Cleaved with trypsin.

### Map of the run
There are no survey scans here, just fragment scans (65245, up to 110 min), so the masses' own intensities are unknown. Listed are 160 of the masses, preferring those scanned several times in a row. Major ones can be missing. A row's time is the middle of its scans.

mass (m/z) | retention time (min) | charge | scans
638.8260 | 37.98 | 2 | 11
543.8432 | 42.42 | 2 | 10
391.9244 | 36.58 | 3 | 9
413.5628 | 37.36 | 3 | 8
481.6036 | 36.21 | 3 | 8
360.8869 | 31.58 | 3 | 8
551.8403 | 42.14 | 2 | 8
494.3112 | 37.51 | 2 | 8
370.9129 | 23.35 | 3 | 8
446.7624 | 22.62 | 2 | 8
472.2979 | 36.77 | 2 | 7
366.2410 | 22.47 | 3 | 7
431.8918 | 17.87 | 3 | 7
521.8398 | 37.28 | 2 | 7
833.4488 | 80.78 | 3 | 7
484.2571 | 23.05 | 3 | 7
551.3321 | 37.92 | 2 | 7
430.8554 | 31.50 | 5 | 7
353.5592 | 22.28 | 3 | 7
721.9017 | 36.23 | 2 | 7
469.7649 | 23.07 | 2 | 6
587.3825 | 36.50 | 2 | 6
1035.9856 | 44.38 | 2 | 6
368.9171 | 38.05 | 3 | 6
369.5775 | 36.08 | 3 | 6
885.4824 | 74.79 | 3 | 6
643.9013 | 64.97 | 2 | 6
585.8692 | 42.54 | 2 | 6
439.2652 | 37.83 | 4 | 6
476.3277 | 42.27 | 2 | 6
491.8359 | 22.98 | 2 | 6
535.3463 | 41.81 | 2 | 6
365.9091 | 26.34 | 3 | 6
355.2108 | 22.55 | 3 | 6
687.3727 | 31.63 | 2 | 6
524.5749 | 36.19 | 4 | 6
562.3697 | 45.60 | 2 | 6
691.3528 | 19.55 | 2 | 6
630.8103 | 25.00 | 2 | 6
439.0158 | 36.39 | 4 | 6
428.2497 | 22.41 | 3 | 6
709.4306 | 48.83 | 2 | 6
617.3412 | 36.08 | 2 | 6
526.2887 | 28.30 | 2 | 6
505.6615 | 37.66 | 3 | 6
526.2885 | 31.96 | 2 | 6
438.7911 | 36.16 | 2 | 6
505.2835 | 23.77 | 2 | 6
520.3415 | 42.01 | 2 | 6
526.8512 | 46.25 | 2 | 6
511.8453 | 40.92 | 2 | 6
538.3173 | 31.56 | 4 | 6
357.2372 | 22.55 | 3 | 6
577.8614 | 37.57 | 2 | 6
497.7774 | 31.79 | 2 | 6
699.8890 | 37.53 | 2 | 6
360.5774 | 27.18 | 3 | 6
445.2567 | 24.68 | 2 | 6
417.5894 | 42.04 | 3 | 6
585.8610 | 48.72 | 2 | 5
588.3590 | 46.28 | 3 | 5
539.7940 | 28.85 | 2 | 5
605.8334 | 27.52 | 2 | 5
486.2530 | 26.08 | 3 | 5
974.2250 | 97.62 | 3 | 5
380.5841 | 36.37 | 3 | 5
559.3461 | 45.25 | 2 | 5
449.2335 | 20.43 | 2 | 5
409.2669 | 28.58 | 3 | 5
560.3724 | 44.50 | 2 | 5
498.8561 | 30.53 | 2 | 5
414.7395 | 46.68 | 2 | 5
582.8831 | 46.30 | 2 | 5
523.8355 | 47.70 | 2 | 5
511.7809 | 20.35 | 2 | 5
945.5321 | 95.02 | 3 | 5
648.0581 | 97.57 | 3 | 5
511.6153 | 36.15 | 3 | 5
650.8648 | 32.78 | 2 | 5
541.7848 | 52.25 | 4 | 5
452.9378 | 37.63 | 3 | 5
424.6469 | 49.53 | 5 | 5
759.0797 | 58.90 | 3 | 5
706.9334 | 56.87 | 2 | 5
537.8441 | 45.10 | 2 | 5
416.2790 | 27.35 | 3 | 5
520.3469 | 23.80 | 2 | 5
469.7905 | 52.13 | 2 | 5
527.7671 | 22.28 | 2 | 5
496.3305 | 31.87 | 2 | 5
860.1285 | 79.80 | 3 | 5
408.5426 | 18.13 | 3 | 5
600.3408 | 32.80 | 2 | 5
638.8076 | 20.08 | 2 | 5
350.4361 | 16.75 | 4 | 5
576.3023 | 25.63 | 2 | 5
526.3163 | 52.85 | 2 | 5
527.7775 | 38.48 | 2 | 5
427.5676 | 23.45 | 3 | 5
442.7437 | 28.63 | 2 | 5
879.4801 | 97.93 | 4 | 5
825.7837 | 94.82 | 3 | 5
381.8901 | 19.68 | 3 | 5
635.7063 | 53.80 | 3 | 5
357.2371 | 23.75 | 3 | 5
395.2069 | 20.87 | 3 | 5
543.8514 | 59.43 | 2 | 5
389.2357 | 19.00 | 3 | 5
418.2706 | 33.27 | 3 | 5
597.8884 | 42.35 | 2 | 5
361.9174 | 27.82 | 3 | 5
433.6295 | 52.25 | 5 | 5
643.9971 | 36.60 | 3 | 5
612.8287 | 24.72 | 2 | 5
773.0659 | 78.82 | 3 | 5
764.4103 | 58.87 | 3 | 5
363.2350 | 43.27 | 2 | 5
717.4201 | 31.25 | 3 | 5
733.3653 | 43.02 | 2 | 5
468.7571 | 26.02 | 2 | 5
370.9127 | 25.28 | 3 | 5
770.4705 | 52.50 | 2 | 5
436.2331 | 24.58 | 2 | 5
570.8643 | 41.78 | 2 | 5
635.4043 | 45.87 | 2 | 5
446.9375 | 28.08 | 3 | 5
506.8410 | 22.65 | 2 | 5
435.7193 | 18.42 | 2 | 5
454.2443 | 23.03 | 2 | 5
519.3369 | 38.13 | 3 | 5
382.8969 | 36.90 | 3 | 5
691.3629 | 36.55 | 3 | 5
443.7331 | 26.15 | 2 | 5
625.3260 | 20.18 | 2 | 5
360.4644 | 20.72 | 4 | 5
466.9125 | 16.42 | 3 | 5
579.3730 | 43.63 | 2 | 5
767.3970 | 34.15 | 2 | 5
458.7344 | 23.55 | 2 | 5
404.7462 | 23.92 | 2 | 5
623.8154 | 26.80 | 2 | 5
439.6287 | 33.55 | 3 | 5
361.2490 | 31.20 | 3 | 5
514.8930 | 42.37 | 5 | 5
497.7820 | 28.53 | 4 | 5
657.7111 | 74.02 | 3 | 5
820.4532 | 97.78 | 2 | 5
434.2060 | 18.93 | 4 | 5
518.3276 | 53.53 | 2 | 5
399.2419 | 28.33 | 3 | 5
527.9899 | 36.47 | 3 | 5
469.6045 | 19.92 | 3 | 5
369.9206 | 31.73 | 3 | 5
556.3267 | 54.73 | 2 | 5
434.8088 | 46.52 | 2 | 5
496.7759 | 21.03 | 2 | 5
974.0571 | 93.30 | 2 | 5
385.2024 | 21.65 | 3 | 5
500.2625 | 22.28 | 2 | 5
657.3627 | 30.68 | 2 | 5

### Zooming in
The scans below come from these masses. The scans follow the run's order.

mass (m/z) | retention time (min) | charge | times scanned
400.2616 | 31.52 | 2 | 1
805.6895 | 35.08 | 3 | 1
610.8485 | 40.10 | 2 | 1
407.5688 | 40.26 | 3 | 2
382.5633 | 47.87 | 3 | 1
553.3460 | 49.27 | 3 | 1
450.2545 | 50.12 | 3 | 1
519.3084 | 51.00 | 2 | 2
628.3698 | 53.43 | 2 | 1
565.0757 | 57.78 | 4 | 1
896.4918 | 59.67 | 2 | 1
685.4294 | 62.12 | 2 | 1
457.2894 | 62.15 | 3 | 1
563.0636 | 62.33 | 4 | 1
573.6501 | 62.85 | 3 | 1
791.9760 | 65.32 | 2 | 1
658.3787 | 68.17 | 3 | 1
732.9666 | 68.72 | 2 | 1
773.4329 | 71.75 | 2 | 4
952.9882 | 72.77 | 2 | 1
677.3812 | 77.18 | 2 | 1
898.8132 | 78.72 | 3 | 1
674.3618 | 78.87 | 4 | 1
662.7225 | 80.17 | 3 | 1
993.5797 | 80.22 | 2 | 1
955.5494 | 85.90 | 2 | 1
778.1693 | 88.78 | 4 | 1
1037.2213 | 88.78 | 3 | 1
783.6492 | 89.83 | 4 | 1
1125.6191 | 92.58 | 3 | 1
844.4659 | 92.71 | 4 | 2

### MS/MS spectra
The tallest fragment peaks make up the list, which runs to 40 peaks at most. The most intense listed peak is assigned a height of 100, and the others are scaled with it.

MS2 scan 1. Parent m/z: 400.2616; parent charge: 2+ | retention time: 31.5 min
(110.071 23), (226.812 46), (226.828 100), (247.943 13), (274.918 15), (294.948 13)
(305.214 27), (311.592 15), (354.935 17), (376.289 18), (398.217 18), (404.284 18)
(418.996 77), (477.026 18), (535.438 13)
Peptide call: unknown

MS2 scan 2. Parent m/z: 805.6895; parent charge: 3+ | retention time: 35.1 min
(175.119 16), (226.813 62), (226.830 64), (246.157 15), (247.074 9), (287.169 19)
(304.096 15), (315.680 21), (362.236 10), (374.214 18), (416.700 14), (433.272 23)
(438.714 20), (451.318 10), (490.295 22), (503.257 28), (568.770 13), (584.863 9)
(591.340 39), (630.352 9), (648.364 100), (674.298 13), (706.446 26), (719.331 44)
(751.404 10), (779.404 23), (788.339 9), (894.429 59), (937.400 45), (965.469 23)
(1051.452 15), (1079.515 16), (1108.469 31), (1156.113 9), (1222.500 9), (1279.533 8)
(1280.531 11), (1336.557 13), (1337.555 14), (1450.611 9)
Peptide call: (+304.21)-GAGTGMDANGGNGNMSSEEQAR
Chance of being right: 99%
Ions assigned: 175.119 (y1), 246.157 (y2), 247.074 (MD internal), 304.096 (GMD internal), 362.236 (b1), 374.214 (y3), 433.272 (b2), 490.295 (b3), 503.257 (y4), 591.340 (b4), 630.352 (b5-H2O), 648.364 (b5), 719.331 (y6), 751.404 (a6), 779.404 (b6), 894.429 (b7), 937.400 (y8), 965.469 (b8), 1051.452 (y9), 1079.515 (b9), 1108.469 (y10), 1222.500 (y11), 1279.533 (y12), 1280.531 (y12 M+1), 1336.557 (y13), 1337.555 (y13 M+1), 1450.611 (y14)

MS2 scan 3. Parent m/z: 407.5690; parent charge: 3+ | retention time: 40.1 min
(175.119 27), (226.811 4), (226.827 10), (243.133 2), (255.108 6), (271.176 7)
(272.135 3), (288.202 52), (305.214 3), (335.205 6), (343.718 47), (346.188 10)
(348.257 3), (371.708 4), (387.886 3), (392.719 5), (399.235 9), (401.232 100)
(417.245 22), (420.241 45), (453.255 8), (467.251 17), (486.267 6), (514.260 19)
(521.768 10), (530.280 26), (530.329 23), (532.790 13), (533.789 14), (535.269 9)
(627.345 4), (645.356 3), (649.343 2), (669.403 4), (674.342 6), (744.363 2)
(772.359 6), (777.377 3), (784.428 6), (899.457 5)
Peptide call: (+304.21)-DDRIEIR
Chance of being right: 99%
Ions assigned: 175.119 (y1), 243.133 (IE internal), 271.176 (y2-NH3), 272.135 (DR internal), 288.202 (y2), 305.214 (intact tag), 335.205 (y5-NH3²⁺), 343.718 (y5²⁺), 346.188 (b3²⁺), 392.719 (y6-NH3²⁺), 399.235 (y3-H2O), 401.232 (y6²⁺), 417.245 (y3), 420.241 (b1), 467.251 (b5²⁺), 514.260 (DRIE internal), 530.329 (y4), 535.269 (b2), 669.403 (y5-NH3), 674.342 (b3-NH3), 784.428 (y6-NH3)

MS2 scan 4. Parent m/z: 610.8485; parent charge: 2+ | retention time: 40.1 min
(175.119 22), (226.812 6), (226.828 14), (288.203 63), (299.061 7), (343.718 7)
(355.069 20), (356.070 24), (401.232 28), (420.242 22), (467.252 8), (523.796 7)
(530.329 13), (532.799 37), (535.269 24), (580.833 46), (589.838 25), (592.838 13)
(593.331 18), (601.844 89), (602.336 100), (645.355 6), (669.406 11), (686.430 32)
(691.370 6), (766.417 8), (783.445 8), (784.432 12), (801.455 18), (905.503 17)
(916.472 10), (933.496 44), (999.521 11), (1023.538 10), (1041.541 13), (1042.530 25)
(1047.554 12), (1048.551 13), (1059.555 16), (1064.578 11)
Same neutral mass as scan 3, in a different charge state and at about the same time. Recurring here: that scan's b1, b2, b5²⁺, y1, y2, y4, y5²⁺ and y6²⁺.
Peptide call: (+304.21)-DDRIEIR
Chance of being right: 99%
Ions assigned: 175.119 (y1), 288.203 (y2), 343.718 (y5²⁺), 401.232 (y6²⁺), 420.242 (b1), 467.252 (b5²⁺), 523.796 (b6²⁺), 530.329 (y4), 535.269 (b2), 601.844 (prec-H2O²⁺), 602.336 (prec-NH3²⁺), 669.406 (y5-NH3), 686.430 (y5), 691.370 (b3), 783.445 (y6-H2O), 784.432 (y6-NH3), 801.455 (y6), 905.503 (a5), 916.472 (b5-NH3), 933.496 (b5)

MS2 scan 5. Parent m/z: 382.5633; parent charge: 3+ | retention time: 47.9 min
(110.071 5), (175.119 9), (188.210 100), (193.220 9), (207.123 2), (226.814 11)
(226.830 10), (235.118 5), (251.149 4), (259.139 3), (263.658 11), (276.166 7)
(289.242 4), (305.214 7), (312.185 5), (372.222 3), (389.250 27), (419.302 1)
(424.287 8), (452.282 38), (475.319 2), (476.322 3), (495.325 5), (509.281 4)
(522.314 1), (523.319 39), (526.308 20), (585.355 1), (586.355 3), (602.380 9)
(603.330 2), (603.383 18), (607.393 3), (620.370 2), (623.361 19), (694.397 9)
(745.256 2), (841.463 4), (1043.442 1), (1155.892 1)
Peptide call: (+304.21)-FAPHLTR
Chance of being right: 95%
Ions assigned: 110.071 (imm. H), 175.119 (y1), 207.123 (PH-CO internal), 235.118 (PH internal), 251.149 (HL internal), 259.139 (y2-NH3), 263.658 (y4²⁺), 276.166 (y2), 305.214 (intact tag), 312.185 (y5²⁺), 372.222 (y3-NH3), 389.250 (y3), 424.287 (a1), 452.282 (b1), 495.325 (a2), 509.281 (y4-NH3), 523.319 (b2), 526.308 (y4), 620.370 (b3), 623.361 (y5), 694.397 (y6)

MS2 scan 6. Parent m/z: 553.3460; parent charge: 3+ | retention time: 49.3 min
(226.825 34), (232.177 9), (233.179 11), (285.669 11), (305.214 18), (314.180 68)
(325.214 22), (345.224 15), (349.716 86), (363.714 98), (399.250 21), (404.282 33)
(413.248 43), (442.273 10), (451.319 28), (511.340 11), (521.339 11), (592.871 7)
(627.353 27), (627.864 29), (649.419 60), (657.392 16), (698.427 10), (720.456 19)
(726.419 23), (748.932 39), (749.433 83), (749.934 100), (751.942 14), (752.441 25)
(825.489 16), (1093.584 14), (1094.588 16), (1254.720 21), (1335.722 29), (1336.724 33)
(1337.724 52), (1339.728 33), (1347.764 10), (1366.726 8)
Peptide call: (+304.21)-HAGGVVIAPTK(+304.21)
Chance of being right: 99%
Ions assigned: 285.669 (b3²⁺), 305.214 (intact tag), 314.180 (b4²⁺), 325.214 (y3²⁺), 363.714 (b5²⁺), 413.248 (b6²⁺), 442.273 (b1), 451.319 (y1), 627.353 (b4), 649.419 (y3), 698.427 (a5), 720.456 (y4), 726.419 (b5), 825.489 (b6)

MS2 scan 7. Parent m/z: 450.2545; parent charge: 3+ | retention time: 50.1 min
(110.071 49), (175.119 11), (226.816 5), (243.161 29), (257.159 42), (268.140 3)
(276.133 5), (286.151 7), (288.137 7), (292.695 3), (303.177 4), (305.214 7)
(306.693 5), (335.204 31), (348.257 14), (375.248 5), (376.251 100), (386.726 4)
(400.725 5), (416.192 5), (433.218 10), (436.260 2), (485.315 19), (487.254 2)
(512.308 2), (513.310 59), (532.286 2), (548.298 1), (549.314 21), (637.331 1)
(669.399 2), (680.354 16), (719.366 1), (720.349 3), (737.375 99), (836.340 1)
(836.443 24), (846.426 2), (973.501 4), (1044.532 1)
Peptide call: (+304.21)-AHVGMVFQR
Chance of being right: 99%
Ions assigned: 110.071 (imm. H), 175.119 (y1), 257.159 (b2²⁺), 276.133 (FQ internal), 286.151 (y2-NH3), 288.137 (VGM internal), 303.177 (y2), 305.214 (intact tag), 306.693 (b3²⁺), 335.204 (b4²⁺), 348.257 (a1), 376.251 (b1), 400.725 (b5²⁺), 433.218 (y3-NH3), 485.315 (a2), 487.254 (y8²⁺), 513.310 (b2), 532.286 (y4-NH3), 549.314 (y4), 669.399 (b4), 680.354 (y5), 720.349 (y6-NH3), 737.375 (y6), 836.443 (y7), 973.501 (y8)

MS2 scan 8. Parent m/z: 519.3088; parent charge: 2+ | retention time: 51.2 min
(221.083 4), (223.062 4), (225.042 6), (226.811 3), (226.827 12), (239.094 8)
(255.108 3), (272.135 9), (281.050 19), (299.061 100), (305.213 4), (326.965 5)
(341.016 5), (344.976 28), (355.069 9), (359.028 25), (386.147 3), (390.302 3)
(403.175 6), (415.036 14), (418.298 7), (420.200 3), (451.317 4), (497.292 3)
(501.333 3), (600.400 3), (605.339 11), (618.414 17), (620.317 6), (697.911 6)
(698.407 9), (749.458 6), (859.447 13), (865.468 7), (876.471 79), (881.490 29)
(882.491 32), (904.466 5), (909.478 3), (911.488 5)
Peptide call: no confident match

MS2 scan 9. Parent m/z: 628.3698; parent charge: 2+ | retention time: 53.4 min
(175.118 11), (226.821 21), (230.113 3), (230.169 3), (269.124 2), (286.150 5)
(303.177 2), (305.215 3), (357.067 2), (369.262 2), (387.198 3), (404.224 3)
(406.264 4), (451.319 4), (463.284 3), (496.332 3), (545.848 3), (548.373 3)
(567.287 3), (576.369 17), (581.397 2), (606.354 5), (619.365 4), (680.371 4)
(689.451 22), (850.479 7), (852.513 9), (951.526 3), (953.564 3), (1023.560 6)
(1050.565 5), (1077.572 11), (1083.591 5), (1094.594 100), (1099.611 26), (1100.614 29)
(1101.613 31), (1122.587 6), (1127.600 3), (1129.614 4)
Peptide call: (+304.21)-TGLLYTQR
Chance of being right: 90%
Ions assigned: 175.118 (y1), 286.150 (y2-NH3), 303.177 (y2), 305.215 (intact tag), 387.198 (y3-NH3), 404.224 (y3), 406.264 (b1), 463.284 (b2), 548.373 (a3), 567.287 (y4), 576.369 (b3), 619.365 (prec-H2O²⁺), 680.371 (y5), 689.451 (b4), 850.479 (y7), 852.513 (b5), 953.564 (b6)

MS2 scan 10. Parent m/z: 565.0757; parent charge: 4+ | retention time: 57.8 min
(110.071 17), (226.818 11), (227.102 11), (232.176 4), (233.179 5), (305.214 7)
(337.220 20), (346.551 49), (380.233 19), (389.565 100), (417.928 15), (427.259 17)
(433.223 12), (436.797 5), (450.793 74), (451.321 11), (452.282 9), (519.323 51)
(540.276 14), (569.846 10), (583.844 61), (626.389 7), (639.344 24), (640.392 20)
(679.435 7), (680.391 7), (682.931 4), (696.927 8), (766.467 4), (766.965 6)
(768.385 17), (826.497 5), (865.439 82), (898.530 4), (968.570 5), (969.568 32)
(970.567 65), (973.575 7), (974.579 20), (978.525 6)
Peptide call: (+304.21)-YK(+304.21)HEIIPEVTYTR
Chance of being right: 99%
Ions assigned: 110.071 (imm. H), 227.102 (PE internal), 305.214 (intact tag), 346.551 (b3³⁺), 389.565 (b4³⁺), 427.259 (b5³⁺), 433.223 (y7²⁺), 450.793 (b2²⁺), 519.323 (b3²⁺), 540.276 (y4), 583.844 (b4²⁺), 639.344 (y5), 640.392 (b5²⁺), 696.927 (b6²⁺), 768.385 (y6), 865.439 (y7), 978.525 (y8)

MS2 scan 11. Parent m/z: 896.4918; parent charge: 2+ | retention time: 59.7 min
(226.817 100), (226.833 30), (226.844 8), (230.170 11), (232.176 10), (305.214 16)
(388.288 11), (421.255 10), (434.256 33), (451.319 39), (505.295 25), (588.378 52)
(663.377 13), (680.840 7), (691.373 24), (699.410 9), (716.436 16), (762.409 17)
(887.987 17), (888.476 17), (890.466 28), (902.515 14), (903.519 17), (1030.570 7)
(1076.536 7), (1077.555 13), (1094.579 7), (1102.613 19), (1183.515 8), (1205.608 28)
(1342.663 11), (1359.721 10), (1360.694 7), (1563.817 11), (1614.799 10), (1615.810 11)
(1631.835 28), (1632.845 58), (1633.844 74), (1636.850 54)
Peptide call: (+304.21)-EAWAQWQHK(+304.21)
Chance of being right: 99%
Ions assigned: 305.214 (intact tag), 434.256 (b1), 451.319 (y1), 505.295 (b2), 588.378 (y2), 663.377 (a3), 691.373 (b3), 699.410 (y3-NH3), 716.436 (y3), 762.409 (b4), 890.466 (b5), 902.515 (y4), 1030.570 (y5), 1076.536 (b6)

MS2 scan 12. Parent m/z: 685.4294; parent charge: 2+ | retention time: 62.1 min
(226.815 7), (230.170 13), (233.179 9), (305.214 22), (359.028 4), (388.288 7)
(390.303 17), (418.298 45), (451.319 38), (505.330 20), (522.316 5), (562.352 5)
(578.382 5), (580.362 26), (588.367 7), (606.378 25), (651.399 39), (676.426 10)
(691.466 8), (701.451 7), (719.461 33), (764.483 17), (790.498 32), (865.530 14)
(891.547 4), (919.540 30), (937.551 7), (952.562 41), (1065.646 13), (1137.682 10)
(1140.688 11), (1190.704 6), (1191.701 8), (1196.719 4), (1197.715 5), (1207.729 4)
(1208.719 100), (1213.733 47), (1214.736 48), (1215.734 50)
Peptide call: (+304.21)-LSTLAEK(+304.21)
Chance of being right: 99%
Ions assigned: 305.214 (intact tag), 390.303 (a1), 418.298 (b1), 451.319 (y1), 505.330 (b2), 562.352 (y2-H2O), 578.382 (a3), 580.362 (y2), 588.367 (b3-H2O), 606.378 (b3), 651.399 (y3), 676.426 (prec-H2O²⁺), 691.466 (a4), 701.451 (b4-H2O), 719.461 (b4), 764.483 (y4), 790.498 (b5), 865.530 (y5), 891.547 (a6), 919.540 (b6), 952.562 (y6)

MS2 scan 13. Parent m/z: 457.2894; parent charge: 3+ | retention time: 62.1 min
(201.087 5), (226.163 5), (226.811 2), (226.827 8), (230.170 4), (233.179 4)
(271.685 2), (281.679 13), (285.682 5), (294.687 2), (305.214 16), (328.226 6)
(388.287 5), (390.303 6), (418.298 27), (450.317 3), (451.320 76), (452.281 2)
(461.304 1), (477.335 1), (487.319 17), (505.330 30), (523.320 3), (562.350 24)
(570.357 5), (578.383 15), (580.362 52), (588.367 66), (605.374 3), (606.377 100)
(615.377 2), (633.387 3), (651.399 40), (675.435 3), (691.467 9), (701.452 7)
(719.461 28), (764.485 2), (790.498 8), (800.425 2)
Same neutral mass as scan 12, in a different charge state and at about the same time. The peaks in common include that scan's b2, b3, b4, b5, y1, y2, y3 and y4.
Peptide call: (+304.21)-LSTLAEK(+304.21)
Chance of being right: 99%
Ions assigned: 201.087 (AE internal), 226.163 (y1²⁺), 281.679 (y2-H2O²⁺), 305.214 (intact tag), 390.303 (a1), 418.298 (b1), 451.320 (y1), 477.335 (a2), 487.319 (b2-H2O), 505.330 (b2), 562.350 (y2-H2O), 578.383 (a3), 580.362 (y2), 588.367 (b3-H2O), 606.377 (b3), 633.387 (y3-H2O), 651.399 (y3), 691.467 (a4), 701.452 (b4-H2O), 719.461 (b4), 764.485 (y4), 790.498 (b5)

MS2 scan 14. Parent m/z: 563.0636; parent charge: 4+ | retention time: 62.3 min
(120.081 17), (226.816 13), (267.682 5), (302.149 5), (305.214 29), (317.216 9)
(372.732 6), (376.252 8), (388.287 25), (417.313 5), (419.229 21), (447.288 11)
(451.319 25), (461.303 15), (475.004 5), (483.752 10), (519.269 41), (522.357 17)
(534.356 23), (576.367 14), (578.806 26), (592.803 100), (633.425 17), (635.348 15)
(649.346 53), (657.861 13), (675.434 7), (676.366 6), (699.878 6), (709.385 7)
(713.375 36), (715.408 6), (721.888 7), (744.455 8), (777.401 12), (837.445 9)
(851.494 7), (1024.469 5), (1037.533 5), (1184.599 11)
Peptide call: (+304.21)-RYFHEFLQSADVK(+304.21) isolated at M+1
Chance of being right: 65%
Ions assigned: 120.081 (imm. F), 519.269 (b5²⁺), 592.803 (b6²⁺), 649.346 (b7²⁺), 713.375 (b8²⁺), 1037.533 (b5), 1184.599 (b6)

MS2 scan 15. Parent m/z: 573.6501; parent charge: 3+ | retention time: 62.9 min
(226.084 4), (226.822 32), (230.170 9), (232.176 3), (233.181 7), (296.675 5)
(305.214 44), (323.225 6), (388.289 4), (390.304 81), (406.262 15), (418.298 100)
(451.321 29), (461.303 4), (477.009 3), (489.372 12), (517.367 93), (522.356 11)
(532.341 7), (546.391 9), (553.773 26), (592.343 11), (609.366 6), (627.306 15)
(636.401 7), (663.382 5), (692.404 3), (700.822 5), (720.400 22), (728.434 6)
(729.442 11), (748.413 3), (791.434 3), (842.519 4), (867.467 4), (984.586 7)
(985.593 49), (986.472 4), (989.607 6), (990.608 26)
Peptide call: (+304.21)-TWQFSENAK(+304.21)
Chance of being right: 99%
Ions assigned: 305.214 (intact tag), 406.262 (b1), 451.321 (y1), 522.356 (y2), 592.343 (b2), 636.401 (y3), 692.404 (a3), 720.400 (b3), 748.413 (y4-NH3), 867.467 (b4)

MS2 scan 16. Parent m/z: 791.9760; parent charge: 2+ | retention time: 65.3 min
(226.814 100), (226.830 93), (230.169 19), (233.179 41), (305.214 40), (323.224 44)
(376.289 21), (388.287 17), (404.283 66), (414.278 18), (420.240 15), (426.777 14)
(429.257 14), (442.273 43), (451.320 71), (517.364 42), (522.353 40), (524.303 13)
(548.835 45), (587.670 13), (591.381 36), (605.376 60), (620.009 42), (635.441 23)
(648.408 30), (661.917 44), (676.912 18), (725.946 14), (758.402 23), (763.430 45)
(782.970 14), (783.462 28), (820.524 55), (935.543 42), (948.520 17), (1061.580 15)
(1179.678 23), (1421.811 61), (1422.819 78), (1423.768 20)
Peptide call: (+304.21)-VLMN(+0.98)GQIAK(+304.21)
Chance of being right: 99%
Ions assigned: 305.214 (intact tag), 376.289 (a1), 404.283 (b1), 451.320 (y1), 517.364 (b2), 522.353 (y2), 635.441 (y3), 648.408 (b3), 763.430 (b4), 782.970 (prec-H2O²⁺), 783.462 (prec-NH3²⁺), 820.524 (y5), 935.543 (y6), 948.520 (b6), 1061.580 (b7), 1179.678 (y8)

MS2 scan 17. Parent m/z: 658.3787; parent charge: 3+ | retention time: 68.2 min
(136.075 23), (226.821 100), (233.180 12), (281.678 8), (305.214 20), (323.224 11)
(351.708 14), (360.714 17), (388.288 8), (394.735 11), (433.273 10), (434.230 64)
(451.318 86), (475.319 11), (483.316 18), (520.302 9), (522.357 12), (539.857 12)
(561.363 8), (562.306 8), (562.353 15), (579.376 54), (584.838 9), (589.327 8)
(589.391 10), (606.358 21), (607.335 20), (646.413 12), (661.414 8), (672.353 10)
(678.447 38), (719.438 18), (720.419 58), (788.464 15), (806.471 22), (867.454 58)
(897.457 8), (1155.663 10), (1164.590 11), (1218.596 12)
Peptide call: (+304.21)-QSSLM(+15.99)VESLVQK(+304.21)
Chance of being right: 99%
Ions assigned: 281.678 (y2-NH3²⁺), 305.214 (intact tag), 433.273 (b1), 451.318 (y1), 520.302 (b2), 561.363 (y2-H2O), 562.353 (y2-NH3), 579.376 (y2), 589.327 (b3-H2O), 607.335 (b3), 661.414 (y3-NH3), 678.447 (y3), 720.419 (b4), 867.454 (b5), 1164.590 (b8-H2O)

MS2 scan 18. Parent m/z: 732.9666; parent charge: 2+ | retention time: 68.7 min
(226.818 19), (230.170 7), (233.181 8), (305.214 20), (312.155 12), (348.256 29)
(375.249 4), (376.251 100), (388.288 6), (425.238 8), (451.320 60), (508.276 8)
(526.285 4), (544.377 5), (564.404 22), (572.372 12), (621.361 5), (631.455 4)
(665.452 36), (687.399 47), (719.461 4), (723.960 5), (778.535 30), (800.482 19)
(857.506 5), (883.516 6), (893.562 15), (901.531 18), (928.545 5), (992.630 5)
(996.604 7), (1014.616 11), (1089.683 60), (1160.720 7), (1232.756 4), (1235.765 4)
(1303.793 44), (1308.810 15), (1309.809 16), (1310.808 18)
Peptide call: (+304.21)-APVDITIK(+304.21)
Chance of being right: 99%
Ions assigned: 305.214 (intact tag), 312.155 (PVD internal), 348.256 (a1), 376.251 (b1), 425.238 (PVDI internal), 451.320 (y1), 526.285 (PVDIT internal), 544.377 (a3), 564.404 (y2), 572.372 (b3), 665.452 (y3), 687.399 (b4), 723.960 (prec-H2O²⁺), 778.535 (y4), 800.482 (b5), 883.516 (b6-H2O), 893.562 (y5), 901.531 (b6), 992.630 (y6), 996.604 (b7-H2O), 1014.616 (b7), 1089.683 (y7)

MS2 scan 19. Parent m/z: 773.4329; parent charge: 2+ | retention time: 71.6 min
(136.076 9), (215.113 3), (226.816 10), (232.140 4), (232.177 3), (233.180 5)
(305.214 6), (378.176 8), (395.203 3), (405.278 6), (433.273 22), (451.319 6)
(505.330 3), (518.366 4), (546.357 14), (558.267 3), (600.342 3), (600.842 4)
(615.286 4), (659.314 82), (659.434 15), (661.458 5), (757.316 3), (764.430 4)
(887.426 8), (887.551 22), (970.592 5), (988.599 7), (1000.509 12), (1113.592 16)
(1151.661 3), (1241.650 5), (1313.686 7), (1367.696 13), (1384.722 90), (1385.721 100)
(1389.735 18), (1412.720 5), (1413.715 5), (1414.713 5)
Peptide call: (+304.21)-QILLDTYYGR
Chance of being right: 99%
Ions assigned: 136.076 (imm. Y), 215.113 (y2-NH3), 232.140 (y2), 305.214 (intact tag), 378.176 (y3-NH3), 395.203 (y3), 405.278 (a1), 433.273 (b1), 518.366 (a2), 546.357 (b2), 558.267 (y4), 659.314 (y5), 659.434 (b3), 757.316 (y6-NH3), 764.430 (prec-H2O²⁺), 887.426 (y7), 887.551 (b5), 970.592 (b6-H2O), 988.599 (b6), 1000.509 (y8), 1113.592 (y9), 1151.661 (b7)

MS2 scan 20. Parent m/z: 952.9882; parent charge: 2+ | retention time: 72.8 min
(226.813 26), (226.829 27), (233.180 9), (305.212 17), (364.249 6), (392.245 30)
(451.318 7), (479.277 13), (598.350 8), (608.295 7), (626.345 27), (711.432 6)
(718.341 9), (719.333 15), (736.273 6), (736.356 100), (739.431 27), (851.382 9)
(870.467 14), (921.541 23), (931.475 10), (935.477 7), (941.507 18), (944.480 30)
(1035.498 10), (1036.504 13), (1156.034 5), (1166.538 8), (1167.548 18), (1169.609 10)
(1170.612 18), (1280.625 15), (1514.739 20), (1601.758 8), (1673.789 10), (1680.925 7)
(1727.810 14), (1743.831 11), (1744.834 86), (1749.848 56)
Peptide call: (+304.21)-SSFIMAIDQGTTSSR
Chance of being right: 99%
Ions assigned: 305.212 (intact tag), 364.249 (a1), 392.245 (b1), 479.277 (b2), 598.350 (a3), 608.295 (y6), 626.345 (b3), 711.432 (a4), 718.341 (y7-H2O), 719.333 (y7-NH3), 736.356 (y7), 739.431 (b4), 851.382 (y8), 870.467 (b5), 941.507 (b6), 944.480 (prec-NH3²⁺), 1035.498 (y10), 1166.538 (y11), 1169.609 (b8)

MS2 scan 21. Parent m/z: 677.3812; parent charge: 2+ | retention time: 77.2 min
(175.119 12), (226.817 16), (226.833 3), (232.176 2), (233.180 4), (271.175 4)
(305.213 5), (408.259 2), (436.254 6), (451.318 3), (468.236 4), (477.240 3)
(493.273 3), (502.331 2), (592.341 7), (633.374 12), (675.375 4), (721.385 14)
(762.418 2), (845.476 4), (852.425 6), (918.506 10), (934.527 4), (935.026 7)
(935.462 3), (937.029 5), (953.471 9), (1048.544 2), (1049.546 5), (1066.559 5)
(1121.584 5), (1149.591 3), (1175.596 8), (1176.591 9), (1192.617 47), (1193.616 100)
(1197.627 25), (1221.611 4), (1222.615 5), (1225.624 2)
Peptide call: (+304.21)-MGVEMTLLR
Chance of being right: 99%
Ions assigned: 175.119 (y1), 271.175 (y2-NH3), 305.213 (intact tag), 408.259 (a1), 436.254 (b1), 493.273 (b2), 502.331 (y4), 592.341 (b3), 633.374 (y5), 721.385 (b4), 762.418 (y6), 852.425 (b5), 918.506 (y8), 935.462 (b6-H2O), 953.471 (b6), 1048.544 (b7-H2O), 1066.559 (b7)

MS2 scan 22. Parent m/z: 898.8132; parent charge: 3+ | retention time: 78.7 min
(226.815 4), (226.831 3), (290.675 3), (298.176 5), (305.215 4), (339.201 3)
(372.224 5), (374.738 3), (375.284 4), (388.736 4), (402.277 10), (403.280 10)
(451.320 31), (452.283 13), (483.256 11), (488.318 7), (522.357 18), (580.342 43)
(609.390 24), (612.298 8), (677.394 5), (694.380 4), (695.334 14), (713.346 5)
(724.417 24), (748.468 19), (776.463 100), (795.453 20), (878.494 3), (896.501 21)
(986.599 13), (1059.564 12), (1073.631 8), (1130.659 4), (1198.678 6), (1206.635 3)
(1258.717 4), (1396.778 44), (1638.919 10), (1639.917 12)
Peptide call: (+304.21)-FQPVPLSGQETFYTADSAK(+304.21)
Chance of being right: 99%
Ions assigned: 298.176 (PLS internal), 305.215 (intact tag), 451.320 (y1), 452.283 (b1), 483.256 (PLSGQ internal), 522.357 (y2), 580.342 (b2), 609.390 (y3), 612.298 (PLSGQE internal), 677.394 (b3), 724.417 (y4), 748.468 (a4), 776.463 (b4), 795.453 (y5), 878.494 (y6-H2O), 896.501 (y6), 986.599 (b6), 1059.564 (y7), 1073.631 (b7), 1130.659 (b8), 1206.635 (y8), 1258.717 (b9)

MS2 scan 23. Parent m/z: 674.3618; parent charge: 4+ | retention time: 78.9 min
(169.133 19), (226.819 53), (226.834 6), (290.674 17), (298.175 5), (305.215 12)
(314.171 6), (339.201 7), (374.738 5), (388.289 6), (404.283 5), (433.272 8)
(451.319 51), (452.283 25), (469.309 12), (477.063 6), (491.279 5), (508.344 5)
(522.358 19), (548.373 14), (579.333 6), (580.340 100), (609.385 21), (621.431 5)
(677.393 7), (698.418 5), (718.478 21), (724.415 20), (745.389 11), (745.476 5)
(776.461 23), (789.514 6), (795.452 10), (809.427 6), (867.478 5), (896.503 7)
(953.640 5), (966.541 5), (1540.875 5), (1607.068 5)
Same neutral mass as scan 22, at another charge and at about the same time. Shared peaks include scan 22's b3, b4, y1, y2, y3, y4, y5 and y6.
Peptide call: (+304.21)-FQPVPLSGQETFYTADSAK(+304.21)
Chance of being right: 99%
Ions assigned: 298.175 (PLS internal), 305.215 (intact tag), 451.319 (y1), 452.283 (b1), 522.358 (y2), 580.340 (b2), 609.385 (y3), 677.393 (b3), 724.415 (y4), 776.461 (b4), 795.452 (y5), 896.503 (y6)

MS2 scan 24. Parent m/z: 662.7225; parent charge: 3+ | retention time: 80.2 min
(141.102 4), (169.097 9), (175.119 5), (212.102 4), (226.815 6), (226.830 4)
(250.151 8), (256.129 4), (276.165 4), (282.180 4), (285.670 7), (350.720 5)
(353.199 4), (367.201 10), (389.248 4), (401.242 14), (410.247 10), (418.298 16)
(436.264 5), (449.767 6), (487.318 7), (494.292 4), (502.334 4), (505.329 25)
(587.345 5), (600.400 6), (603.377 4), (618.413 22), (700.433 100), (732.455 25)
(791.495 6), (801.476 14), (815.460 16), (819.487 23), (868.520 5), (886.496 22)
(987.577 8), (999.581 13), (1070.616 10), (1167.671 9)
Peptide call: (+304.21)-ISINSPALADPTLITR
Chance of being right: 99%
Ions assigned: 141.102 (PA-CO internal), 169.097 (PA internal), 175.119 (y1), 256.129 (SPA internal), 276.165 (y2), 282.180 (PAL internal), 350.720 (y6²⁺), 389.248 (y3), 418.298 (b1), 487.318 (b2-H2O), 502.334 (y4), 505.329 (b2), 600.400 (b3-H2O), 603.377 (y5), 618.413 (b3), 700.433 (y6), 732.455 (b4), 791.495 (a5), 801.476 (b5-H2O), 815.460 (y7), 819.487 (b5), 886.496 (y8), 987.577 (b7), 999.581 (y9), 1070.616 (y10), 1167.671 (y11)

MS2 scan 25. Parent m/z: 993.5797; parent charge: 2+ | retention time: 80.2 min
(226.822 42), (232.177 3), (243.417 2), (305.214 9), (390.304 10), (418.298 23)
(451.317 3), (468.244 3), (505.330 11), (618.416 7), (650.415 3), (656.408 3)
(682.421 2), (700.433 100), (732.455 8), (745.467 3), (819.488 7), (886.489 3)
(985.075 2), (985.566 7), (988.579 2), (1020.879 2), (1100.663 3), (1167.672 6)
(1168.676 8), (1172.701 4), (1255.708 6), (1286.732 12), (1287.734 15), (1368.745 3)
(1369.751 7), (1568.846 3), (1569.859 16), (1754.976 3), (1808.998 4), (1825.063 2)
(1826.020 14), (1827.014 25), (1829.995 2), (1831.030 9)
Same neutral mass as scan 24, in a different charge state and at about the same time. The peaks in common include that scan's b1, b2, b3, b4, b5, y6, y8 and y11.
Peptide call: (+304.21)-ISINSPALADPTLITR
Chance of being right: 90%
Ions assigned: 305.214 (intact tag), 390.304 (a1), 418.298 (b1), 468.244 (PALAD internal), 505.330 (b2), 618.416 (b3), 682.421 (y6-H2O), 700.433 (y6), 732.455 (b4), 819.488 (b5), 886.489 (y8), 985.075 (prec-NH3²⁺), 1100.663 (b8), 1167.672 (y11), 1168.676 (y11 M+1), 1286.732 (b10), 1287.734 (b10 M+1), 1368.745 (y13), 1568.846 (y15)

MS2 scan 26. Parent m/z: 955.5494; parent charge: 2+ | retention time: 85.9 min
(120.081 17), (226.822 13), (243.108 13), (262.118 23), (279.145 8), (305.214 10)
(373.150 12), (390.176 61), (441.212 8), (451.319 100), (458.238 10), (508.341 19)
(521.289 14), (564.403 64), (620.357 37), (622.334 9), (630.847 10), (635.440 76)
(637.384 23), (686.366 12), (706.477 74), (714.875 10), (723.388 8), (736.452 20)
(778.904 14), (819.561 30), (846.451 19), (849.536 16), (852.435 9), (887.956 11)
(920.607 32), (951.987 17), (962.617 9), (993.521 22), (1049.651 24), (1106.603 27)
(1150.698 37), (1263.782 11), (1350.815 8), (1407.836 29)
Peptide call: FNQIGSLTETLAAIK(+304.21)
Chance of being right: 99%
Ions assigned: 120.081 (imm. F), 243.108 (NQ internal), 262.118 (b2), 305.214 (intact tag), 373.150 (b3-NH3), 390.176 (b3), 451.319 (y1), 564.403 (y2), 635.440 (y3), 706.477 (y4), 819.561 (y5), 920.607 (y6), 1049.651 (y7), 1150.698 (y8), 1263.782 (y9), 1350.815 (y10), 1407.836 (y11)

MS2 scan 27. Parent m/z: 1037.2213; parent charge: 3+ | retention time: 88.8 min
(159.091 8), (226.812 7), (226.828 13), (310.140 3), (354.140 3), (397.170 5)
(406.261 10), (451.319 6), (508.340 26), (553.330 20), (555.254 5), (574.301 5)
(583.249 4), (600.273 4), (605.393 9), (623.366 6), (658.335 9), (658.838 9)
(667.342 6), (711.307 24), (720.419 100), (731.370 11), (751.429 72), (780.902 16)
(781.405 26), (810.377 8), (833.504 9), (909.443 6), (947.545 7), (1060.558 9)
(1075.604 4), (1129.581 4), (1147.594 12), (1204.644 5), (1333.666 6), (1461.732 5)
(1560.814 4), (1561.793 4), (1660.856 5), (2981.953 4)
Peptide call: (+304.21)-TFPTPPDSWQVVFVEQNLPDGK(+304.21)
Chance of being right: 99%
Ions assigned: 159.091 (imm. W), 310.140 (PPD internal), 397.170 (PPDS internal), 406.261 (b1), 451.319 (y1), 508.340 (y2), 553.330 (b2), 583.249 (PPDSW internal), 623.366 (y3), 711.307 (PPDSWQ internal), 720.419 (y4), 751.429 (b4), 833.504 (y5), 947.545 (y6), 1060.558 (b7), 1075.604 (y7), 1129.581 (b8-H2O), 1147.594 (b8), 1204.644 (y8), 1333.666 (b9), 1461.732 (b10)

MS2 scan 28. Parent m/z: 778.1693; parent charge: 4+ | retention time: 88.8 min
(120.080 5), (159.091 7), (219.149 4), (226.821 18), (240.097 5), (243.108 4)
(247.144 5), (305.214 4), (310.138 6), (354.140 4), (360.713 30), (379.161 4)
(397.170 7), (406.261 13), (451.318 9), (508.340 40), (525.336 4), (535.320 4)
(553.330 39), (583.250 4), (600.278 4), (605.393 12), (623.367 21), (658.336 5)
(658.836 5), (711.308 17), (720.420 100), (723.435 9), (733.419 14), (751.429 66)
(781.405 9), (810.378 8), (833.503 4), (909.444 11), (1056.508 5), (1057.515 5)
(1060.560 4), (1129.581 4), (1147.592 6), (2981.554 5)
The same neutral mass as scan 27, in a different charge state and at about the same time. The peaks in common include scan 27's b4, b7, b8, y1, y2, y3, y4 and y5.
Peptide call: (+304.21)-TFPTPPDSWQVVFVEQNLPDGK(+304.21)
Chance of being right: 90%
Ions assigned: 120.080 (imm. F), 159.091 (imm. W), 219.149 (VF-CO internal), 243.108 (QN internal), 247.144 (VF internal), 305.214 (intact tag), 310.138 (PPD internal), 360.713 (y4²⁺), 397.170 (PPDS internal), 406.261 (b1), 451.318 (y1), 508.340 (y2), 525.336 (a2), 535.320 (b2-H2O), 553.330 (b2), 583.250 (PPDSW internal), 623.367 (y3), 711.308 (PPDSWQ internal), 720.420 (y4), 723.435 (a4), 733.419 (b4-H2O), 751.429 (b4), 833.503 (y5), 1060.560 (b7), 1129.581 (b8-H2O), 1147.592 (b8)

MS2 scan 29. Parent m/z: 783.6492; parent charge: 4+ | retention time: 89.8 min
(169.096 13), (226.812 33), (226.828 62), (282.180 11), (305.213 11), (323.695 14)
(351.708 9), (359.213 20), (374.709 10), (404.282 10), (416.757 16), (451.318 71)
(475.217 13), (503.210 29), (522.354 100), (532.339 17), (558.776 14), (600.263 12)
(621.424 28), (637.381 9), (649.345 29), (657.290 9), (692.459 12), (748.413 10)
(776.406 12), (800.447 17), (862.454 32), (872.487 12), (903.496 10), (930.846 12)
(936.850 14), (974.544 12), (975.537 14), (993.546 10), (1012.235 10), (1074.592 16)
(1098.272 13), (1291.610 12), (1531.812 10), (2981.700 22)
Peptide call: (+304.21)-TADGVNILSNELAHTYLNMLTHEDR
Chance of being right: 90%
Ions assigned: 305.213 (intact tag), 649.345 (b4), 657.290 (y5), 748.413 (b5), 862.454 (b6), 975.537 (b7), 1291.610 (y10), 1531.812 (b12)

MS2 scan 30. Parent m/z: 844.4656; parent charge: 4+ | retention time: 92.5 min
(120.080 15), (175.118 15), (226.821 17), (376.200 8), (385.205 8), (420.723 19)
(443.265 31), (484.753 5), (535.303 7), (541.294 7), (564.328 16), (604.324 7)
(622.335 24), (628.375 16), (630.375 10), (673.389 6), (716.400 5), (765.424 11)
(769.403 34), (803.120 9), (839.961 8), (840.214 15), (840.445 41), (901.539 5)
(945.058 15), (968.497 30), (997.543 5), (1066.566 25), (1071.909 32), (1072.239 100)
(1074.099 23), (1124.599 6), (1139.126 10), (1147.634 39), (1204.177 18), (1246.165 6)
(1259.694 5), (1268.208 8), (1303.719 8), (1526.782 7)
Peptide call: (+304.21)-TESFAQLFEESLK(+304.21)EIETRPGSIVR
Chance of being right: 99%
Ions assigned: 120.080 (imm. F), 175.118 (y1), 443.265 (y8²⁺), 535.303 (b2), 564.328 (y10²⁺), 604.324 (b3-H2O), 622.335 (b3), 628.375 (y6), 630.375 (y14³⁺), 673.389 (y15³⁺), 716.400 (y16³⁺), 765.424 (y17³⁺), 769.403 (b4), 803.120 (y18³⁺), 839.961 (prec-H2O⁴⁺), 840.214 (prec-NH3⁴⁺), 840.445 (b5), 901.539 (y13²⁺), 945.058 (y14²⁺), 968.497 (b6), 997.543 (y9-NH3), 1074.099 (y16²⁺), 1124.599 (b14²⁺), 1139.126 (y17-NH3²⁺), 1147.634 (y17²⁺), 1204.177 (y18²⁺), 1259.694 (y19-NH3²⁺), 1268.208 (y19²⁺), 1303.719 (y20²⁺)

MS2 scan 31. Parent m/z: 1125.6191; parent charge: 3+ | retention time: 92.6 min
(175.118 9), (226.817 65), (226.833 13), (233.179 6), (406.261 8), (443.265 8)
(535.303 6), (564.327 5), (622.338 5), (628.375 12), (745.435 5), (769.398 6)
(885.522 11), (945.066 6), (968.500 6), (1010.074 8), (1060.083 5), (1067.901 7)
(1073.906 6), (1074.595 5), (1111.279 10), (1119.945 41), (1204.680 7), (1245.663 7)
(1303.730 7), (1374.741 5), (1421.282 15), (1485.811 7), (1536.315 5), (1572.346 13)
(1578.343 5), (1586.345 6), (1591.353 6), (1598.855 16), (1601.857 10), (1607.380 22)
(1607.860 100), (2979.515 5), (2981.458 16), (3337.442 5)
The same neutral mass as scan 30, at another charge and at about the same time. The peaks in common include scan 30's b4, b6, y1, y6, y8²⁺, y10²⁺, y14²⁺ and y20²⁺.
Peptide call: (+304.21)-TESFAQLFEESLK(+304.21)EIETRPGSIVR
Chance of being right: 90%
Ions assigned: 175.118 (y1), 406.261 (b1), 443.265 (y8²⁺), 535.303 (b2), 564.327 (y10²⁺), 622.338 (b3), 628.375 (y6), 769.398 (b4), 885.522 (y8), 945.066 (y14²⁺), 968.500 (b6), 1060.083 (b13²⁺), 1119.945 (prec-NH3³⁺), 1245.663 (b16²⁺), 1303.730 (y20²⁺)

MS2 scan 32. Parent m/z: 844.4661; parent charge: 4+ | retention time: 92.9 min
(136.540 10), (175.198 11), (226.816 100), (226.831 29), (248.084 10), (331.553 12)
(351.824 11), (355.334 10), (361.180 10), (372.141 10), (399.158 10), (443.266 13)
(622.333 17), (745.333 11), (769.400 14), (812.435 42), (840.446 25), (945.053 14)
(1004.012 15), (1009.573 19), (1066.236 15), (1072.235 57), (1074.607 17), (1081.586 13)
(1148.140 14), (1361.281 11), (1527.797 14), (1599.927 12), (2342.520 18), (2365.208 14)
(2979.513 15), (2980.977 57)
Same neutral mass as scan 31, in a different charge state and at about the same time. The peaks in common include scan 31's b3, b4, y8²⁺ and y14²⁺.
Peptide call: (+304.21)-TESFAQLFEESLK(+304.21)EIETRPGSIVR
Chance of being right: 90%
Ions assigned: 443.266 (y8²⁺), 622.333 (b3), 769.400 (b4), 840.446 (b5), 945.053 (y14²⁺), 1009.573 (y15²⁺), 1081.586 (b7)

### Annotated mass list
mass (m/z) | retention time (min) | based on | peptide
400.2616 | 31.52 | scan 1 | unlabelled
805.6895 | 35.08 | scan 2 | (+304.21)-GAGTGMDANGGNGNMSSEEQAR
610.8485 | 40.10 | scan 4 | (+304.21)-DDRIEIR
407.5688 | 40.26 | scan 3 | (+304.21)-DDRIEIR
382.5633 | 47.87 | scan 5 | (+304.21)-FAPHLTR
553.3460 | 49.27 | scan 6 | (+304.21)-HAGGVVIAPTK(+304.21)
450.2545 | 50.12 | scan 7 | (+304.21)-AHVGMVFQR
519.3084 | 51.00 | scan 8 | unlabelled
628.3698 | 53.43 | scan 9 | (+304.21)-TGLLYTQR
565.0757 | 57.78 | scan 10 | (+304.21)-YK(+304.21)HEIIPEVTYTR
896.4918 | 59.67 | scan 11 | (+304.21)-EAWAQWQHK(+304.21)
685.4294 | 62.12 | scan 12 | (+304.21)-LSTLAEK(+304.21)
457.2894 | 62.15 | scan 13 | (+304.21)-LSTLAEK(+304.21)
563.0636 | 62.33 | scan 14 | (+304.21)-RYFHEFLQSADVK(+304.21) isolated at M+1 (uncertain)
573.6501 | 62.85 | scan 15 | (+304.21)-TWQFSENAK(+304.21)
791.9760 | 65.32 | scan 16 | (+304.21)-VLMN(+0.98)GQIAK(+304.21)
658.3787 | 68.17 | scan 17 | (+304.21)-QSSLM(+15.99)VESLVQK(+304.21)
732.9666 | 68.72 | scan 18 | (+304.21)-APVDITIK(+304.21)
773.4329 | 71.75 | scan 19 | (+304.21)-QILLDTYYGR
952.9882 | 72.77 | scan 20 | (+304.21)-SSFIMAIDQGTTSSR
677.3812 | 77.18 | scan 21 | (+304.21)-MGVEMTLLR
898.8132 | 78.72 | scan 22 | (+304.21)-FQPVPLSGQETFYTADSAK(+304.21)
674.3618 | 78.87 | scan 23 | (+304.21)-FQPVPLSGQETFYTADSAK(+304.21)
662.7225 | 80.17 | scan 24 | (+304.21)-ISINSPALADPTLITR
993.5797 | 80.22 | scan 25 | (+304.21)-ISINSPALADPTLITR
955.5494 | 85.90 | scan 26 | FNQIGSLTETLAAIK(+304.21)
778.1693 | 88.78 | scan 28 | (+304.21)-TFPTPPDSWQVVFVEQNLPDGK(+304.21)
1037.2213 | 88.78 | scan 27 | (+304.21)-TFPTPPDSWQVVFVEQNLPDGK(+304.21)
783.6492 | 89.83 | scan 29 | (+304.21)-TADGVNILSNELAHTYLNMLTHEDR
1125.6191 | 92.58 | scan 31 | (+304.21)-TESFAQLFEESLK(+304.21)EIETRPGSIVR
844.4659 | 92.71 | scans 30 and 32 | (+304.21)-TESFAQLFEESLK(+304.21)EIETRPGSIVR